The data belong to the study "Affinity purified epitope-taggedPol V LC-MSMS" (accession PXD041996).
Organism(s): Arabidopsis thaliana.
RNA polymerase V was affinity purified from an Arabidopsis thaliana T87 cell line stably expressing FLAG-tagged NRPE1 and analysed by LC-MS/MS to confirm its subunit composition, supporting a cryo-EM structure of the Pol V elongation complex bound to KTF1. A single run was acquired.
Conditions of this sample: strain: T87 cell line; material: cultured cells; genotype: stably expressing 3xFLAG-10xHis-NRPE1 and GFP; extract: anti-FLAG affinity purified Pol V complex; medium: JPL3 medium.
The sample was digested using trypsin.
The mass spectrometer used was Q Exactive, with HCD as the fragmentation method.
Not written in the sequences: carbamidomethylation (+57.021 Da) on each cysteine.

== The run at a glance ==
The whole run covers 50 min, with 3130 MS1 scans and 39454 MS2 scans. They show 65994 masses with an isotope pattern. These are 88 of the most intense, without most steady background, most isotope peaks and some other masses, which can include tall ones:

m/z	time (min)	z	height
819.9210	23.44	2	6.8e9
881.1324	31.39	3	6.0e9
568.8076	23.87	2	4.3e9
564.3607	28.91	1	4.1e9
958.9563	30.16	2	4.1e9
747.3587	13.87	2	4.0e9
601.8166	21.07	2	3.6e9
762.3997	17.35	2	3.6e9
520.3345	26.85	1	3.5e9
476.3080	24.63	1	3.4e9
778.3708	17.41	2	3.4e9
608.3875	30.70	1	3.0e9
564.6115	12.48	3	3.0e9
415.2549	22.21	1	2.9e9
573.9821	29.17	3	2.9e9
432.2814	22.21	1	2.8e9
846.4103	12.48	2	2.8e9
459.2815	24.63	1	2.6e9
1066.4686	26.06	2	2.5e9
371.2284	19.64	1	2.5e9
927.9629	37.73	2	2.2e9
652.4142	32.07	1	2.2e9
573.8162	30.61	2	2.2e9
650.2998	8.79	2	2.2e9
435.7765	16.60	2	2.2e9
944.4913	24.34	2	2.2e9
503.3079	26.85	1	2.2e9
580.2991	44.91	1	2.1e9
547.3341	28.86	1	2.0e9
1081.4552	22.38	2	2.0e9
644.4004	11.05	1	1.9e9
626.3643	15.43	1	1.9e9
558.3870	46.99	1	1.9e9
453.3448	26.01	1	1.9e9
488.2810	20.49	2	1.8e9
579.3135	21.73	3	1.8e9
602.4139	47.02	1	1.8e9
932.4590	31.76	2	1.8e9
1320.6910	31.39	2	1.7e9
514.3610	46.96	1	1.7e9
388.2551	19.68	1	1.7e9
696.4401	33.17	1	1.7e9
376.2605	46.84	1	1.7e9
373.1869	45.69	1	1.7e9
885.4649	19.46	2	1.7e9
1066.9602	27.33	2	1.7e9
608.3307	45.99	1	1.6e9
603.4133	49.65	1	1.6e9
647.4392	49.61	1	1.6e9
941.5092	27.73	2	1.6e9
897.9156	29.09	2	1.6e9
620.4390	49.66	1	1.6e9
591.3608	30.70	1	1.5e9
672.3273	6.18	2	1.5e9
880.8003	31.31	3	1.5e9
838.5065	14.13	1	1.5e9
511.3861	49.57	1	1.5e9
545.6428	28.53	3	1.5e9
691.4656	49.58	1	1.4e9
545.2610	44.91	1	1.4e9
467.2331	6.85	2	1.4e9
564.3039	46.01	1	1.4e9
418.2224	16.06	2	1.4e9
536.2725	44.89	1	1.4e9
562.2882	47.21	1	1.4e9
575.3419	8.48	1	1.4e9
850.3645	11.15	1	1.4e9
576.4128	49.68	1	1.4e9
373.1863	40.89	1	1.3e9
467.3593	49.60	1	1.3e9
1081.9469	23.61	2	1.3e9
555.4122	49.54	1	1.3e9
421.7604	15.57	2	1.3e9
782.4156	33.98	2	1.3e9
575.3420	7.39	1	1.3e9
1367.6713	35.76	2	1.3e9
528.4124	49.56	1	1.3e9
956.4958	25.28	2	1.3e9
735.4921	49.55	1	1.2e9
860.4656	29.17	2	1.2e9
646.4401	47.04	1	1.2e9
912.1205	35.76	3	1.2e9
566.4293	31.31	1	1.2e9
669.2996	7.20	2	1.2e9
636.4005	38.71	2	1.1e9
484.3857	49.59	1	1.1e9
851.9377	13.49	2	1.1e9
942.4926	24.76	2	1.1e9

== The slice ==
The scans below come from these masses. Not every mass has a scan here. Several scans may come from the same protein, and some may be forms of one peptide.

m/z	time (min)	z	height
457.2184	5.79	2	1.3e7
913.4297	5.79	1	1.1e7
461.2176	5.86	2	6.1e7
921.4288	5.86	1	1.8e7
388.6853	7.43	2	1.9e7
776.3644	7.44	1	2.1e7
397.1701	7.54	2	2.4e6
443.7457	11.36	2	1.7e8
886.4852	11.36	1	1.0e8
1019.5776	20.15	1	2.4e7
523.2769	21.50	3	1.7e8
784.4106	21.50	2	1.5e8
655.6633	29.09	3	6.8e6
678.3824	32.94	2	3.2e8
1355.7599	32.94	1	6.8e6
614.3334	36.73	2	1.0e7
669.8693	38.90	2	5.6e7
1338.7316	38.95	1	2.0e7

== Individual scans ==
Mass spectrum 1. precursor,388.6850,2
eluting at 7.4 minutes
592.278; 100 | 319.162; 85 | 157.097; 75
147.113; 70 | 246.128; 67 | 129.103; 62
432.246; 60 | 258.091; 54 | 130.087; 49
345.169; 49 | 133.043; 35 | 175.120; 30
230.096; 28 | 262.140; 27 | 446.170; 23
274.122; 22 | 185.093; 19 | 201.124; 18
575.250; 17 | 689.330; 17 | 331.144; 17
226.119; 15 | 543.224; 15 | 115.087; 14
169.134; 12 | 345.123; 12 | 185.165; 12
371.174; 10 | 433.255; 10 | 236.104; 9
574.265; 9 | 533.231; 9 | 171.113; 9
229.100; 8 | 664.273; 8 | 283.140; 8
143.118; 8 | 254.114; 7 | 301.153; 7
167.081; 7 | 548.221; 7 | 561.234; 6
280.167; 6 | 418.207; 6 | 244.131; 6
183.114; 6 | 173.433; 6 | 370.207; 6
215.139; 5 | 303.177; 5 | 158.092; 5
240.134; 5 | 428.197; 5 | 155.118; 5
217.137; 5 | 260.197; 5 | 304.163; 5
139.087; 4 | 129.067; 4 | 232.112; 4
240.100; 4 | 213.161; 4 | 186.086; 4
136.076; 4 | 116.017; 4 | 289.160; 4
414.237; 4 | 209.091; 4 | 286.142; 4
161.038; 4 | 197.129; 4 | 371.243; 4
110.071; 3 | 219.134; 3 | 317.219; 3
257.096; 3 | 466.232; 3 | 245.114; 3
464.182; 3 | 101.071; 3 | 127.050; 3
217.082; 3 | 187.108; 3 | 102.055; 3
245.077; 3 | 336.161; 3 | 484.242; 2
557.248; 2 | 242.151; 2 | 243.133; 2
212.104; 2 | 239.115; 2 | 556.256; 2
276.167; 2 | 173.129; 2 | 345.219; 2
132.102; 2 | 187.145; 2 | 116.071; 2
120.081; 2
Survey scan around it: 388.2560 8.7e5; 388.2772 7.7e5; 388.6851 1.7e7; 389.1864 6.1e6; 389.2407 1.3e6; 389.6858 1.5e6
What each peak is: 592.278 y5; 319.162 y3; 157.097 a2; 147.113 y1; 246.128 CL-CO internal; 129.103 y1-H2O; 432.246 y4; 258.091 PC internal; 130.087 y1-NH3; 345.169 y6++; 133.043 immonium C(cam); 230.096 PC-CO internal; 262.140 y2; 446.170 CLGD internal; 274.122 CL internal; 185.093 b2; 575.250 y5-NH3; 689.330 y6; 331.144 CLG internal; 543.224 PCLGD internal; 345.123 b3; 371.174 PCL internal; 574.265 y5-H2O; 171.113 LG internal; 143.118 LG-CO internal; 301.153 y3-H2O; 167.081 b2-H2O; 244.131 y2-H2O; 428.197 PCLG internal; 414.237 y4-H2O; 286.142 LGD internal; 245.114 y2-NH3; 336.161 y6-H2O++
Best candidate: SPCLGDK
Match probability: 99%

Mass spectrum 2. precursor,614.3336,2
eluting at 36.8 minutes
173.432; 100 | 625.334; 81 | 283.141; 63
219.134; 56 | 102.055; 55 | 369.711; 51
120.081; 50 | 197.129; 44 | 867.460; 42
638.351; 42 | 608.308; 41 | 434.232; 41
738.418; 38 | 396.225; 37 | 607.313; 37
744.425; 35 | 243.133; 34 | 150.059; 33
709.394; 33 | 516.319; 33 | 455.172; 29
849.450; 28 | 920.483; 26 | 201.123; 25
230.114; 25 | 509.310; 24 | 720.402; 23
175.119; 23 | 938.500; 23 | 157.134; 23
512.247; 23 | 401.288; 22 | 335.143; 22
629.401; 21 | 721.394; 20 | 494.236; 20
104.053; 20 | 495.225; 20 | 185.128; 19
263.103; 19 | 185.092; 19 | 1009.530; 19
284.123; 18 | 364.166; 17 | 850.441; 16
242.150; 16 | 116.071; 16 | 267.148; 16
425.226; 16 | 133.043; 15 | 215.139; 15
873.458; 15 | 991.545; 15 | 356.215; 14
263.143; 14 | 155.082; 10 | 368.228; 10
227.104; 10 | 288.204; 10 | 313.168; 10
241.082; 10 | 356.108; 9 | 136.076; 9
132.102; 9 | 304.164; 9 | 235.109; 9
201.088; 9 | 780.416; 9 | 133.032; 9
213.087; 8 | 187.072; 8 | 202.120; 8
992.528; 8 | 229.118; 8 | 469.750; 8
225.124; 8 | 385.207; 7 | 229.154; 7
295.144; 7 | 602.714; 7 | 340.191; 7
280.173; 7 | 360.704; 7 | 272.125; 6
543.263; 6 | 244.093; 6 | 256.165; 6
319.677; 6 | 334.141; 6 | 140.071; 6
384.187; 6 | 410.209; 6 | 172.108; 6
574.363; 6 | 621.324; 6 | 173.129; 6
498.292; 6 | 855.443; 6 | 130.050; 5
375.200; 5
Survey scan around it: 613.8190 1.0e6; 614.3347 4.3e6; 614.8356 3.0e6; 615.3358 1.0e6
What each peak is: 625.334 b6; 283.141 PGQ internal; 219.134 y2; 102.055 immonium E; 867.460 b8; 638.351 PGQLLE internal; 608.308 b6-NH3; 738.418 b7; 396.225 PGQL internal; 607.313 b6-H2O; 849.450 b8-H2O; 920.483 b9-H2O; 201.123 y2-H2O; 230.114 b2; 509.310 PGQLL internal; 720.402 b7-H2O; 938.500 b9; 512.247 b5; 721.394 b7-NH3; 494.236 b5-H2O; 495.225 b5-NH3; 1009.530 b10; 850.441 b8-NH3; 213.087 b2-NH3; 202.120 a2; 385.207 LEAA internal; 272.125 EAA internal; 256.165 AAL internal; 384.187 b4
Best candidate: QTPGQLLEAALS
Match probability: 99%

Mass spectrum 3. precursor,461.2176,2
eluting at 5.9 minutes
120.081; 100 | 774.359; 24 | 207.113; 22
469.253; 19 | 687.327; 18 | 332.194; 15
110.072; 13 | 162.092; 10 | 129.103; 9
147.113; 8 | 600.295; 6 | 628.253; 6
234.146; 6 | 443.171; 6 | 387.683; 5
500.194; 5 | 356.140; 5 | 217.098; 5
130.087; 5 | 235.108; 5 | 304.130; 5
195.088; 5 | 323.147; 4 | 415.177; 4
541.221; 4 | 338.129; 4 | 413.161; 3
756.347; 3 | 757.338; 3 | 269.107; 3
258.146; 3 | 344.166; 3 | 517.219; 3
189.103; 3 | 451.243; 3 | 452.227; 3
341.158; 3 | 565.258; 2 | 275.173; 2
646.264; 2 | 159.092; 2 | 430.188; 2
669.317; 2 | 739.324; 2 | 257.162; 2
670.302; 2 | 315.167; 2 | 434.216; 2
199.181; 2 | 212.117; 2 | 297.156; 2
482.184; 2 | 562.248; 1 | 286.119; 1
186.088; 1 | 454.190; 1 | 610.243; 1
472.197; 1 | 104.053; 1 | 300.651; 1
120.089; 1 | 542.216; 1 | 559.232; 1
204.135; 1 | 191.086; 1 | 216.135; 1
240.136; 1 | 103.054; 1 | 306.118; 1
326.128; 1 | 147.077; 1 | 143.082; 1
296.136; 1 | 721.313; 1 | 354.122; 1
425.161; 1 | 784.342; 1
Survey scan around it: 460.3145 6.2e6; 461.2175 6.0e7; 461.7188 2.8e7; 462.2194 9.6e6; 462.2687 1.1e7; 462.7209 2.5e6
What each peak is: 120.081 immonium F; 774.359 y7; 207.113 a2; 469.253 y4; 687.327 y6; 332.194 y3; 110.072 immonium H; 129.103 y1-H2O; 147.113 y1; 600.295 y5; 443.171 SSMH internal; 387.683 y7++; 356.140 SMH internal; 217.098 b2-H2O; 130.087 y1-NH3; 235.108 b2; 304.130 b3-H2O; 195.088 HG internal; 323.147 HGQ internal; 338.129 SMH-H2O internal; 413.161 SMHG internal; 756.347 y7-H2O; 757.338 y7-NH3; 269.107 MH internal; 258.146 y2-NH3; 344.166 y6++; 451.243 y4-H2O; 452.227 y4-NH3; 275.173 y2; 669.317 y6-H2O; 257.162 y2-H2O; 670.302 y6-NH3; 315.167 y3-NH3; 186.088 GQ internal; 454.190 MHGQ internal; 104.053 immonium M; 300.651 y5++; 326.128 MHG internal
Best candidate: FSSMHGQK
Match probability: 99%

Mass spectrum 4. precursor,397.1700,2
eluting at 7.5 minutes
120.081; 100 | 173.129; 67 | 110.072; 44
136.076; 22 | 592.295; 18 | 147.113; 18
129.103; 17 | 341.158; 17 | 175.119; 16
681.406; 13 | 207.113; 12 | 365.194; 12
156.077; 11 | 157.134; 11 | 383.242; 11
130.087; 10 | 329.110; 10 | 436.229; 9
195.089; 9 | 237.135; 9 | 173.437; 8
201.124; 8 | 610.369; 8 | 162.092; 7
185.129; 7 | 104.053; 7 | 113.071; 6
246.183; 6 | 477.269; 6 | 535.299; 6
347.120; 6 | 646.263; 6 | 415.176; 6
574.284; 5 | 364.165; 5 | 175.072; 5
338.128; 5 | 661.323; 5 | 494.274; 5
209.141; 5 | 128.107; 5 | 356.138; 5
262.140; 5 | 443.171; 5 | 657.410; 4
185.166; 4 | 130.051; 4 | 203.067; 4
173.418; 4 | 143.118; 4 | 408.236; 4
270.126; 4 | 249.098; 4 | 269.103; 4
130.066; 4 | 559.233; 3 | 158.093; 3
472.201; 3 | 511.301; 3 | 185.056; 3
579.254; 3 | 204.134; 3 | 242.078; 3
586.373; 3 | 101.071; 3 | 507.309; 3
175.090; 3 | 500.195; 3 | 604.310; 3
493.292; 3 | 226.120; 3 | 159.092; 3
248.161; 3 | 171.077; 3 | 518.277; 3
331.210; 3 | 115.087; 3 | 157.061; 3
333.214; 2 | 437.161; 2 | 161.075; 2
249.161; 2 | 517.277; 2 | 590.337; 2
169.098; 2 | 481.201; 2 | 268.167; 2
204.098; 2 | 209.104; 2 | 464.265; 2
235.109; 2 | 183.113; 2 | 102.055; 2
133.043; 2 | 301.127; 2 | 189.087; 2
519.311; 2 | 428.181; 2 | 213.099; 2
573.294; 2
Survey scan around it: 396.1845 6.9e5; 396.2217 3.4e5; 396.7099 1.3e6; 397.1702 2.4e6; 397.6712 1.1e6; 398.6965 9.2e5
Against scan 3, the neutral mass is about 128.10 Da lighter. Recurring here: scan 3's b2. Shifted by that mass: that scan's y3 to 204.098 (y2 here), y4 to 341.158 (y3 here), y5 to 472.201 (y4 here), y6 to 559.233 (y5 here), y7 to 646.263 (y6 here).
What each peak is: 120.081 immonium F; 110.072 immonium H; 341.158 y3; 207.113 a2; 104.053 immonium M; 646.263 y6; 338.128 SMH-H2O internal; 356.138 SMH internal; 443.171 SSMH internal; 130.051 y1-NH3; 559.233 y5; 472.201 y4; 101.071 immonium Q; 204.098 y2; 235.109 b2
Best candidate: FSSMHGQ
Match probability: 65%
Alternative assignments: something else, 35%

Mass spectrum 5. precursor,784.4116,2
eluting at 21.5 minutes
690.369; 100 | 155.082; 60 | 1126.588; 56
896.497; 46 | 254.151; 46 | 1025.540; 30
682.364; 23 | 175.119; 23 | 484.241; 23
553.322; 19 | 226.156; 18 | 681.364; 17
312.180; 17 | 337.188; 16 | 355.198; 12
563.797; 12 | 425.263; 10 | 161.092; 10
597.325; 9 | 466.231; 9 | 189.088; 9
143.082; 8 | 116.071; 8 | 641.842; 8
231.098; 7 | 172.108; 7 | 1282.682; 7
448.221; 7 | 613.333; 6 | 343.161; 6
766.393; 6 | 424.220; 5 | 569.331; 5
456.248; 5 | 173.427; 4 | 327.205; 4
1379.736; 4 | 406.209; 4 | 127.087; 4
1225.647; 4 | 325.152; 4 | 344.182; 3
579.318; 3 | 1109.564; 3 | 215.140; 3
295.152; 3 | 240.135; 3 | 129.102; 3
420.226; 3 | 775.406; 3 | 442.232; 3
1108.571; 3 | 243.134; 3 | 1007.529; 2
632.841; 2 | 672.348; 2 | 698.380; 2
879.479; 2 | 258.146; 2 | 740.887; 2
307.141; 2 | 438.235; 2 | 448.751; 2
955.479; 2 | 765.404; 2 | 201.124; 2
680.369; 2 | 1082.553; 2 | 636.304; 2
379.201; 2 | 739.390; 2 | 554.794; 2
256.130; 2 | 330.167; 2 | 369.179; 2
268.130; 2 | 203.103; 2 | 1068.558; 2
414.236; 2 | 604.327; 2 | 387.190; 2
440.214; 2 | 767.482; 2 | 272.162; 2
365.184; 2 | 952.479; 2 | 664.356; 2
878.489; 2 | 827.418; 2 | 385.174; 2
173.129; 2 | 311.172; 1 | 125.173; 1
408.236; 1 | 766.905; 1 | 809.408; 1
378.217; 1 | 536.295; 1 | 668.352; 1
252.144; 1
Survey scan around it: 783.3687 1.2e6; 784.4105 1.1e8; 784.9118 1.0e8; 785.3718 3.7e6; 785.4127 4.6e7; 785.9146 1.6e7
What each peak is: 690.369 y12++; 155.082 PG internal; 1126.588 y9; 896.497 y7; 254.151 PGV internal; 1025.540 y8; 682.364 y5; 175.119 y1; 484.241 PGVTE internal; 553.322 y4; 681.364 y12-H2O++; 312.180 y2; 355.198 TPGV internal; 563.797 y9++; 425.263 y3; 161.092 a2; 597.325 PGVTEI internal; 189.088 b2; 641.842 y11++; 231.098 TE internal; 1282.682 y11; 613.333 y10++; 343.161 b4; 766.393 y6-NH3; 424.220 b5-H2O; 1379.736 y12; 127.087 PG-CO internal; 1225.647 y10; 325.152 b4-H2O; 344.182 TEI internal; 1109.564 y9-NH3; 215.140 IT internal; 295.152 y2-NH3; 775.406 parent-H2O++; 442.232 b5; 1108.571 y9-H2O; 243.134 EI internal; 1007.529 y8-H2O; 632.841 y11-H2O++; 258.146 a3; 740.887 y13++; 448.751 y7++; 765.404 y6-H2O; 201.124 VT internal; 554.794 y9-H2O++; 256.130 TPG internal; 330.167 VTE internal; 268.130 b3-H2O; 203.103 TE-CO internal; 414.236 a5; 604.327 y10-H2O++; 387.190 GVTE internal; 664.356 y5-H2O; 878.489 y7-H2O; 173.129 VT-CO internal; 408.236 y3-NH3; 536.295 y4-NH3
Best candidate: STPGVTEITEQLHR
Match probability: 99%

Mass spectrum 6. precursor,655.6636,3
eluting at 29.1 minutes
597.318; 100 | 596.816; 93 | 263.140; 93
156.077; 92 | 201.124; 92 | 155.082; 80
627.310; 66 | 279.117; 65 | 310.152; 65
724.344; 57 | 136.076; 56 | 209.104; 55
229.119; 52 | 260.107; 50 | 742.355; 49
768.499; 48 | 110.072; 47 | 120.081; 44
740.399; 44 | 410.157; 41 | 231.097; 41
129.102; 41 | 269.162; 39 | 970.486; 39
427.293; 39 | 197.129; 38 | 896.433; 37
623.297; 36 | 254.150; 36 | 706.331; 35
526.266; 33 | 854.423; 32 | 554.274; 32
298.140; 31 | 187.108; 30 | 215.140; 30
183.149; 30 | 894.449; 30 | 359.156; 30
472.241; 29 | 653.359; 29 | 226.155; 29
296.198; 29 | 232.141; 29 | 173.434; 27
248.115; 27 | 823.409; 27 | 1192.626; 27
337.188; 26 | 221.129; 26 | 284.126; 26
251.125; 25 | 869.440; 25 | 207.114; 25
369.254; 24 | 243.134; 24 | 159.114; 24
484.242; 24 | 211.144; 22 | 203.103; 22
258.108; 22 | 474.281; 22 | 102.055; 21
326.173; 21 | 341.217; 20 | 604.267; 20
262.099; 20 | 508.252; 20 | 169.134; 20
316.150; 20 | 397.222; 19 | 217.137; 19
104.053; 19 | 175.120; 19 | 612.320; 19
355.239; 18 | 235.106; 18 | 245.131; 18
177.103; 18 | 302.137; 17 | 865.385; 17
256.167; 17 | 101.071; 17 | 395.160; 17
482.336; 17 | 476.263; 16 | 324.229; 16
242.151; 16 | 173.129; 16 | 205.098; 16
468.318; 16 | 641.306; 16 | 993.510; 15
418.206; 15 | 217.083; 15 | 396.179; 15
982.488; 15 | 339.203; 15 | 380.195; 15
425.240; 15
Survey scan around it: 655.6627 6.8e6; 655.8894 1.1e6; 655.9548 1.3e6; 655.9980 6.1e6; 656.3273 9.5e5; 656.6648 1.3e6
What each peak is: 156.077 y1; 627.310 y5; 310.152 b3; 724.344 b7-H2O; 209.104 b2; 742.355 b7; 110.072 immonium H; 120.081 immonium F; 740.399 y6; 269.162 y2; 970.486 y8; 896.433 b9; 623.297 b6-H2O; 254.150 PGV internal; 526.266 y4; 554.274 b5; 359.156 TEQ internal; 472.241 ITEQ internal; 869.440 y7; 484.242 PGVTE internal; 102.055 immonium E; 508.252 y4-H2O; 397.222 y3; 612.320 y11++; 101.071 immonium Q; 641.306 b6; 380.195 y3-NH3
Best candidate: HATPFSTPGVTEITEQLH
Match probability: 99%

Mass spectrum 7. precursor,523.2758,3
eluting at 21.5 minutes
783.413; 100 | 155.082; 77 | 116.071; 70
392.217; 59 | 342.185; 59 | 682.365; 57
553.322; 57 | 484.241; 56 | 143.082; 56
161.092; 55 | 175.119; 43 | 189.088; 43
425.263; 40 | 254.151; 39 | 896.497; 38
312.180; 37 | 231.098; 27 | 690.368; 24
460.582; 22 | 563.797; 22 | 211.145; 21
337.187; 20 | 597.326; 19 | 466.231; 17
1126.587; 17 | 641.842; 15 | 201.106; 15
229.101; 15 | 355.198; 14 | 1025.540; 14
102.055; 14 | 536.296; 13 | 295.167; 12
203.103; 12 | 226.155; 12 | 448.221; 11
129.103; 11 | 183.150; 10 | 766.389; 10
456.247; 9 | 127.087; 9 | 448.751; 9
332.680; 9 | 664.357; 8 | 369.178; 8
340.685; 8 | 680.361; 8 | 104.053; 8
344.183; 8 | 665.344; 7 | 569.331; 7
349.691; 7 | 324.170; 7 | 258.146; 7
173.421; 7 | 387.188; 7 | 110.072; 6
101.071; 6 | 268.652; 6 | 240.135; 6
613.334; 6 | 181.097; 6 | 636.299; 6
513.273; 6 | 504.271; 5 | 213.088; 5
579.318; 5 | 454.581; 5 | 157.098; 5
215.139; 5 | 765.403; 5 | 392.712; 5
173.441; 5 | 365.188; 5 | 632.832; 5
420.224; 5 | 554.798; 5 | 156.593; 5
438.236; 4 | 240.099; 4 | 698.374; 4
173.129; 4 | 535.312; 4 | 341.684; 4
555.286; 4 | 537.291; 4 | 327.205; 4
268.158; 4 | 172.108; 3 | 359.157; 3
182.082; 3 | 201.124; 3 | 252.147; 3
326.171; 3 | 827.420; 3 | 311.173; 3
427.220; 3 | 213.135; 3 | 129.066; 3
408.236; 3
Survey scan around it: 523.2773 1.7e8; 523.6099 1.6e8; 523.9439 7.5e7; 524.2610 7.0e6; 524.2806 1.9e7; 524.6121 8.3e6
The same neutral mass as scan 5, in a different charge state and at about the same time. Shared peaks include scan 5's y7, y7++, y8, y9, y9++, y10++, y11++ and y12++.
What each peak is: 783.413 y6; 155.082 PG internal; 682.365 y5; 553.322 y4; 484.241 PGVTE internal; 161.092 a2; 175.119 y1; 189.088 b2; 425.263 y3; 254.151 PGV internal; 896.497 y7; 312.180 y2; 231.098 TE internal; 690.368 y12++; 460.582 y12+++; 563.797 y9++; 597.326 PGVTEI internal; 1126.587 y9; 641.842 y11++; 355.198 TPGV internal; 1025.540 y8; 102.055 immonium E; 536.296 y4-NH3; 203.103 TE-CO internal; 129.103 GV-CO internal; 766.389 y6-NH3; 127.087 PG-CO internal; 448.751 y7++; 332.680 y5-H2O++; 664.357 y5-H2O; 344.183 TEI internal; 665.344 y5-NH3; 258.146 a3; 387.188 GVTE internal; 110.072 immonium H; 101.071 immonium Q; 268.652 y4-NH3++; 613.334 y10++; 513.273 y8++; 504.271 y8-H2O++; 213.088 TE-H2O internal; 157.098 GV internal; 215.139 IT internal; 765.403 y6-H2O; 632.832 y11-H2O++; 554.798 y9-H2O++; 156.593 y2++; 173.129 VT-CO internal; 535.312 y4-H2O; 341.684 y5++; 555.286 y9-NH3++; 359.157 TEQ internal; 201.124 VT internal; 326.171 TEI-H2O internal; 213.135 y3++; 408.236 y3-NH3
Best candidate: STPGVTEITEQLHR
Match probability: 99%

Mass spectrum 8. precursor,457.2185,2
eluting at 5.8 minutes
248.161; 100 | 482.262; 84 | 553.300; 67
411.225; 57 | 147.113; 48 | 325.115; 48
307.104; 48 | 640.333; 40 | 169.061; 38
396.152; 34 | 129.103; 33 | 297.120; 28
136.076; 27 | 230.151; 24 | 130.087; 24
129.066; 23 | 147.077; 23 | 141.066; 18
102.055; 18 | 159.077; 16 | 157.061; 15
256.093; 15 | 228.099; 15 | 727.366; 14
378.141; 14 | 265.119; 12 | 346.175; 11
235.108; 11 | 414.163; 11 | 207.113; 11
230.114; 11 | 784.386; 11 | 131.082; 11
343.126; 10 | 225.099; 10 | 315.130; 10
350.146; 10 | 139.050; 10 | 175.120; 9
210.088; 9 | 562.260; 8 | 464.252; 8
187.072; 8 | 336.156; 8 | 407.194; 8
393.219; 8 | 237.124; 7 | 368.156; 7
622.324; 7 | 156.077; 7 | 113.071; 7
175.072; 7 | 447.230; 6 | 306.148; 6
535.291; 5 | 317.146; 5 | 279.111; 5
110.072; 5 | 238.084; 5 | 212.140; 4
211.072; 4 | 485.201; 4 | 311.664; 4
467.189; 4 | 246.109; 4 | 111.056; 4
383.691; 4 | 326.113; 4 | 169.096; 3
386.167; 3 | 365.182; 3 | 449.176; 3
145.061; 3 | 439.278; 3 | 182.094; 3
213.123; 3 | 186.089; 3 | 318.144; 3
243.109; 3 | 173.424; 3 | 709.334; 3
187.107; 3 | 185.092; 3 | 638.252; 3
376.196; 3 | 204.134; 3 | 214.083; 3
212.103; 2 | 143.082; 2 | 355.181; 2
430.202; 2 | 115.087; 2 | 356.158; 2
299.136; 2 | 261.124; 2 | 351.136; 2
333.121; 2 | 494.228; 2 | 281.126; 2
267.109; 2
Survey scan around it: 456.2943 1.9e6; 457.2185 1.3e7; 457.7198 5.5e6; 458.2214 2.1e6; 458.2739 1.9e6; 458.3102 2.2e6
What each peak is: 248.161 y2; 482.262 y4; 553.300 y5; 411.225 y3; 147.113 y1; 640.333 y6; 169.061 b2-H2O; 129.103 y1-H2O; 136.076 immonium Y; 230.151 y2-H2O; 130.087 y1-NH3; 147.077 SS-CO internal; 102.055 a1; 159.077 a2; 157.061 SS-H2O internal; 256.093 b3-H2O; 727.366 y7; 265.119 YT internal; 235.108 AY internal; 414.163 b5-H2O; 207.113 AY-CO internal; 230.114 SAA internal; 784.386 y8; 343.126 b4-H2O; 464.252 y4-H2O; 187.072 b2; 336.156 AYT internal; 407.194 AAYT internal; 237.124 YT-CO internal; 622.324 y6-H2O; 175.072 SS internal; 306.148 AAY internal; 535.291 y5-H2O; 317.146 SSAA internal; 485.201 b6-H2O; 311.664 y6-H2O++; 246.109 a3; 383.691 y8-H2O++; 145.061 GS internal; 318.144 AYT-H2O internal; 212.103 SAA-H2O internal; 143.082 AA internal; 355.181 y7-H2O++; 115.087 AA-CO internal
Best candidate: EGSSAAYTK
Match probability: 99%

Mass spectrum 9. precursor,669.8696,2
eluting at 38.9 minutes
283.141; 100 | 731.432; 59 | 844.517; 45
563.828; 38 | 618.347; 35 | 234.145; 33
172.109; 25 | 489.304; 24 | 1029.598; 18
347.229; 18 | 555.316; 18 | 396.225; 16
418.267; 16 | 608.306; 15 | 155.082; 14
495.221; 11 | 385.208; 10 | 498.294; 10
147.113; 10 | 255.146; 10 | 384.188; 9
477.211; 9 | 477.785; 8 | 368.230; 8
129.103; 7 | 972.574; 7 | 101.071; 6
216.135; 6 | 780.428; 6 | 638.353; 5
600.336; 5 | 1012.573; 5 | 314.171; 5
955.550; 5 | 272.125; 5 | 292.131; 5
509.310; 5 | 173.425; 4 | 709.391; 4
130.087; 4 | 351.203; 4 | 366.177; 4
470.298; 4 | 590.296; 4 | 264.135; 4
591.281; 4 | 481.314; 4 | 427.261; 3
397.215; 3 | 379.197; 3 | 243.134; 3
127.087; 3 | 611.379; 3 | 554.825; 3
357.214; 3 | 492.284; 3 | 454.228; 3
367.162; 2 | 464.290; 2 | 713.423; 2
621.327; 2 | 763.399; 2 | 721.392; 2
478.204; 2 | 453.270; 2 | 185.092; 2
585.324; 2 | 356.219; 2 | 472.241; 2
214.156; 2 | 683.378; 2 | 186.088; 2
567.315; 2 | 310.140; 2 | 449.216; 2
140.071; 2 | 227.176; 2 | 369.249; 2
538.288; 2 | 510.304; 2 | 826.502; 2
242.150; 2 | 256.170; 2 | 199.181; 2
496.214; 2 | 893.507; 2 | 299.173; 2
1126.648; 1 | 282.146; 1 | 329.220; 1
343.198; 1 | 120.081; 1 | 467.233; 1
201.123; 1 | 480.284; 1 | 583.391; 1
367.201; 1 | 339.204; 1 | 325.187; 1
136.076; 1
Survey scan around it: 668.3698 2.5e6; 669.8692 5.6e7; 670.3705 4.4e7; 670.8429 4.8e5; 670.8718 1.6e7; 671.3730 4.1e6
What each peak is: 283.141 PGQ internal; 731.432 y7; 844.517 y8; 563.828 y11++; 618.347 y6; 234.145 y2; 489.304 y5; 1029.598 y10; 347.229 y3; 555.316 y11-NH3++; 396.225 PGQL internal; 418.267 y4; 608.306 b6; 155.082 PG internal; 495.221 b5; 385.208 LEAA internal; 147.113 y1; 384.188 TPGQ internal; 477.211 b5-H2O; 477.785 y9-H2O++; 129.103 y1-H2O; 972.574 y9; 101.071 immonium Q; 216.135 y2-H2O; 638.353 PGQLLE internal; 600.336 y6-H2O; 1012.573 y10-NH3; 314.171 LEA internal; 955.550 y9-NH3; 272.125 EAA internal; 292.131 b3-H2O; 509.310 PGQLL internal; 130.087 y1-NH3; 590.296 b6-H2O; 591.281 b6-NH3; 243.134 LE internal; 127.087 PG-CO internal; 554.825 y11-H2O++; 357.214 y7-H2O++; 367.162 b4; 713.423 y7-H2O; 721.392 b7; 185.092 a2; 356.219 LLE internal; 214.156 QL-CO internal; 186.088 GQ internal; 310.140 b3; 227.176 LL internal; 826.502 y8-H2O; 242.150 QL internal; 199.181 LL-CO internal; 299.173 GQL internal; 1126.648 y11; 282.146 a3; 329.220 y3-H2O; 343.198 AALS internal; 201.123 LS internal
Best candidate: [-17.0265]-QTPGQLLEAALSK
Match probability: 99%

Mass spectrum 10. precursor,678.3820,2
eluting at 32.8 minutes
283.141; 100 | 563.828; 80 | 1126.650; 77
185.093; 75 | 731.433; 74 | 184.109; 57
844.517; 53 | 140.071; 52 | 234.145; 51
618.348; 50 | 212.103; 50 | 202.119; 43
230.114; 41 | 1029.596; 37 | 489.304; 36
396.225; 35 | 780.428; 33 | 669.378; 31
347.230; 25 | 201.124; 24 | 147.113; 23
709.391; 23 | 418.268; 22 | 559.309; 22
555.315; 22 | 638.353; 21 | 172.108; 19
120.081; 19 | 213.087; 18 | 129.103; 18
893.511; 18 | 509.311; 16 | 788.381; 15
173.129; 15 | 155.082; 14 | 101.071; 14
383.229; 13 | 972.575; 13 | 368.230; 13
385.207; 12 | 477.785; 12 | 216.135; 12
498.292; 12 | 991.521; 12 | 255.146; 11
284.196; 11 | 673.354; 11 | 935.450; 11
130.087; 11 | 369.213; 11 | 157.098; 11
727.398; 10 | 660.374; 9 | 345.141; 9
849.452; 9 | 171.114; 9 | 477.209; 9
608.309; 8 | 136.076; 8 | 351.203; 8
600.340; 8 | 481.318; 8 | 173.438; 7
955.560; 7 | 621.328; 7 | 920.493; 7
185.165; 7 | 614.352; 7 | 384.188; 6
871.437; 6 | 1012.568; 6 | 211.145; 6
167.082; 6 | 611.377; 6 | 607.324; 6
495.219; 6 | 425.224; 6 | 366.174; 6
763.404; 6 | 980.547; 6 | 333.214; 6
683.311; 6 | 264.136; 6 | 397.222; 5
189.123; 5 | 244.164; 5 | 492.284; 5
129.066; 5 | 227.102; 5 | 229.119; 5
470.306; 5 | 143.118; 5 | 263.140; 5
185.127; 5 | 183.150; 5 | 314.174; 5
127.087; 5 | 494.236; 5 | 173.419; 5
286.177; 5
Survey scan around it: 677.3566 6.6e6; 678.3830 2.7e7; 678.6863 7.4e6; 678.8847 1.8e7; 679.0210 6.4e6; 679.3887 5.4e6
Against scan 9, the neutral mass is about 17.02 Da heavier. The peaks in common include scan 9's y5, y6, y7, y8, y9, y10, y11 and y11++. Moved by the same mass: that scan's b4 to 384.188.
What each peak is: 283.141 PGQ internal; 563.828 y11++; 1126.650 y11; 731.433 y7; 844.517 y8; 234.145 y2; 618.348 y6; 212.103 b2-H2O; 202.119 a2; 230.114 b2; 1029.596 y10; 489.304 y5; 396.225 PGQL internal; 669.378 parent-H2O++; 347.230 y3; 201.124 LS internal; 147.113 y1; 418.268 y4; 555.315 y11-NH3++; 638.353 PGQLLE internal; 213.087 b2-NH3; 129.103 y1-H2O; 509.311 PGQLL internal; 173.129 LS-CO internal; 155.082 PG internal; 101.071 a1; 972.575 y9; 385.207 LEAA internal; 477.785 y9-H2O++; 216.135 y2-H2O; 991.521 b10-H2O; 130.087 y1-NH3; 849.452 b8-H2O; 608.309 b6-NH3; 600.340 y6-H2O; 920.493 b9-H2O; 614.352 y12++; 384.188 b4; 1012.568 y10-NH3; 607.324 b6-H2O; 495.219 b5-NH3; 314.174 LEA internal; 127.087 PG-CO internal; 494.236 b5-H2O
Best candidate: QTPGQLLEAALSK
Match probability: 99%

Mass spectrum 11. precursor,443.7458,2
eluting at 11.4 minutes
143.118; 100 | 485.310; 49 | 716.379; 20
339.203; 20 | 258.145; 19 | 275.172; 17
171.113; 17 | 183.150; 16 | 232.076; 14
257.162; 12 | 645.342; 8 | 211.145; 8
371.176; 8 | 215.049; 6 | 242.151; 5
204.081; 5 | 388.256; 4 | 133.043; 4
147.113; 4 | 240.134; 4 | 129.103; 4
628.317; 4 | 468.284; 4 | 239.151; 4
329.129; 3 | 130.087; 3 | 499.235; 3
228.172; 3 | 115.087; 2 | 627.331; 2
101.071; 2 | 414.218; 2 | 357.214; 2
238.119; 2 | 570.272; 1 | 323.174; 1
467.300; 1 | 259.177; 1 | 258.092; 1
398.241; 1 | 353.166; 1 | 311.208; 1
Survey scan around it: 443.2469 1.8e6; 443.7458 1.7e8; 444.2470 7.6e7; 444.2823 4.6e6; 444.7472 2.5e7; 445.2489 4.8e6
What each peak is: 143.118 a2; 485.310 y4; 716.379 y6; 339.203 PIQ internal; 258.145 y2-NH3; 275.172 y2; 171.113 b2; 183.150 PI-CO internal; 232.076 AC internal; 257.162 y2-H2O; 645.342 y5; 211.145 PI internal; 371.176 CPI internal; 242.151 b3; 204.081 AC-CO internal; 388.256 y3; 133.043 immonium C(cam); 147.113 y1; 129.103 y1-H2O; 628.317 y5-NH3; 468.284 y4-NH3; 329.129 ACP internal; 130.087 y1-NH3; 499.235 b5; 101.071 immonium Q; 323.174 y5++; 467.300 y4-H2O; 258.092 CP internal
Best candidate: GIACPIQK
Match probability: 99%

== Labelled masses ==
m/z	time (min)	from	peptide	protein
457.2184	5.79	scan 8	EGSSAAYTK	NRPD2 (or a close relative)
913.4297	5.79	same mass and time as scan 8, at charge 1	EGSSAAYTK	NRPD2 (or a close relative)
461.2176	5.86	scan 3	FSSMHGQK	NRPD2 (or a close relative)
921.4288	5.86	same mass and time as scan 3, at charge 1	FSSMHGQK	NRPD2 (or a close relative)
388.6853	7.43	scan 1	SPCLGDK	NRPD2 (or a close relative)
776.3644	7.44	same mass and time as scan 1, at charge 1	SPCLGDK	NRPD2 (or a close relative)
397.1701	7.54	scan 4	FSSMHGQ (uncertain)	NRPD2 (or a close relative), if the peptide is right
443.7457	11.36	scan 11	GIACPIQK	NRPD2 (or a close relative)
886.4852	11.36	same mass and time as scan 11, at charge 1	GIACPIQK	NRPD2 (or a close relative)
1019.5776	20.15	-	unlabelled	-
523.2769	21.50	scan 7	STPGVTEITEQLHR	NRPD2 (or a close relative)
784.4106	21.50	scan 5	STPGVTEITEQLHR	NRPD2 (or a close relative)
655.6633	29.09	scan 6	HATPFSTPGVTEITEQLH	NRPD2 (or a close relative)
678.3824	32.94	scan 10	QTPGQLLEAALSK	NRPD2 (or a close relative)
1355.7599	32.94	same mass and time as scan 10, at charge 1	QTPGQLLEAALSK	NRPD2 (or a close relative)
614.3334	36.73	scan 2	QTPGQLLEAALS	NRPD2 (or a close relative)
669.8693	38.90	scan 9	[-17.0265]-QTPGQLLEAALSK	NRPD2 (or a close relative)
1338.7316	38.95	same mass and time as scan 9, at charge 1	[-17.0265]-QTPGQLLEAALSK	NRPD2 (or a close relative)

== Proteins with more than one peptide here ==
- Scans 1, 2, 3, 5, 6, 7, 8, 9, 10 and 11: 8 peptides of DNA-directed RNA polymerases IV and V subunit 2 (NRPD2, Q9LK40). These scans cover residues 907-921, 955-984 and 988-1006 of its 1172 residues. Each could also come from a close relative. Scan 4 may belong here too.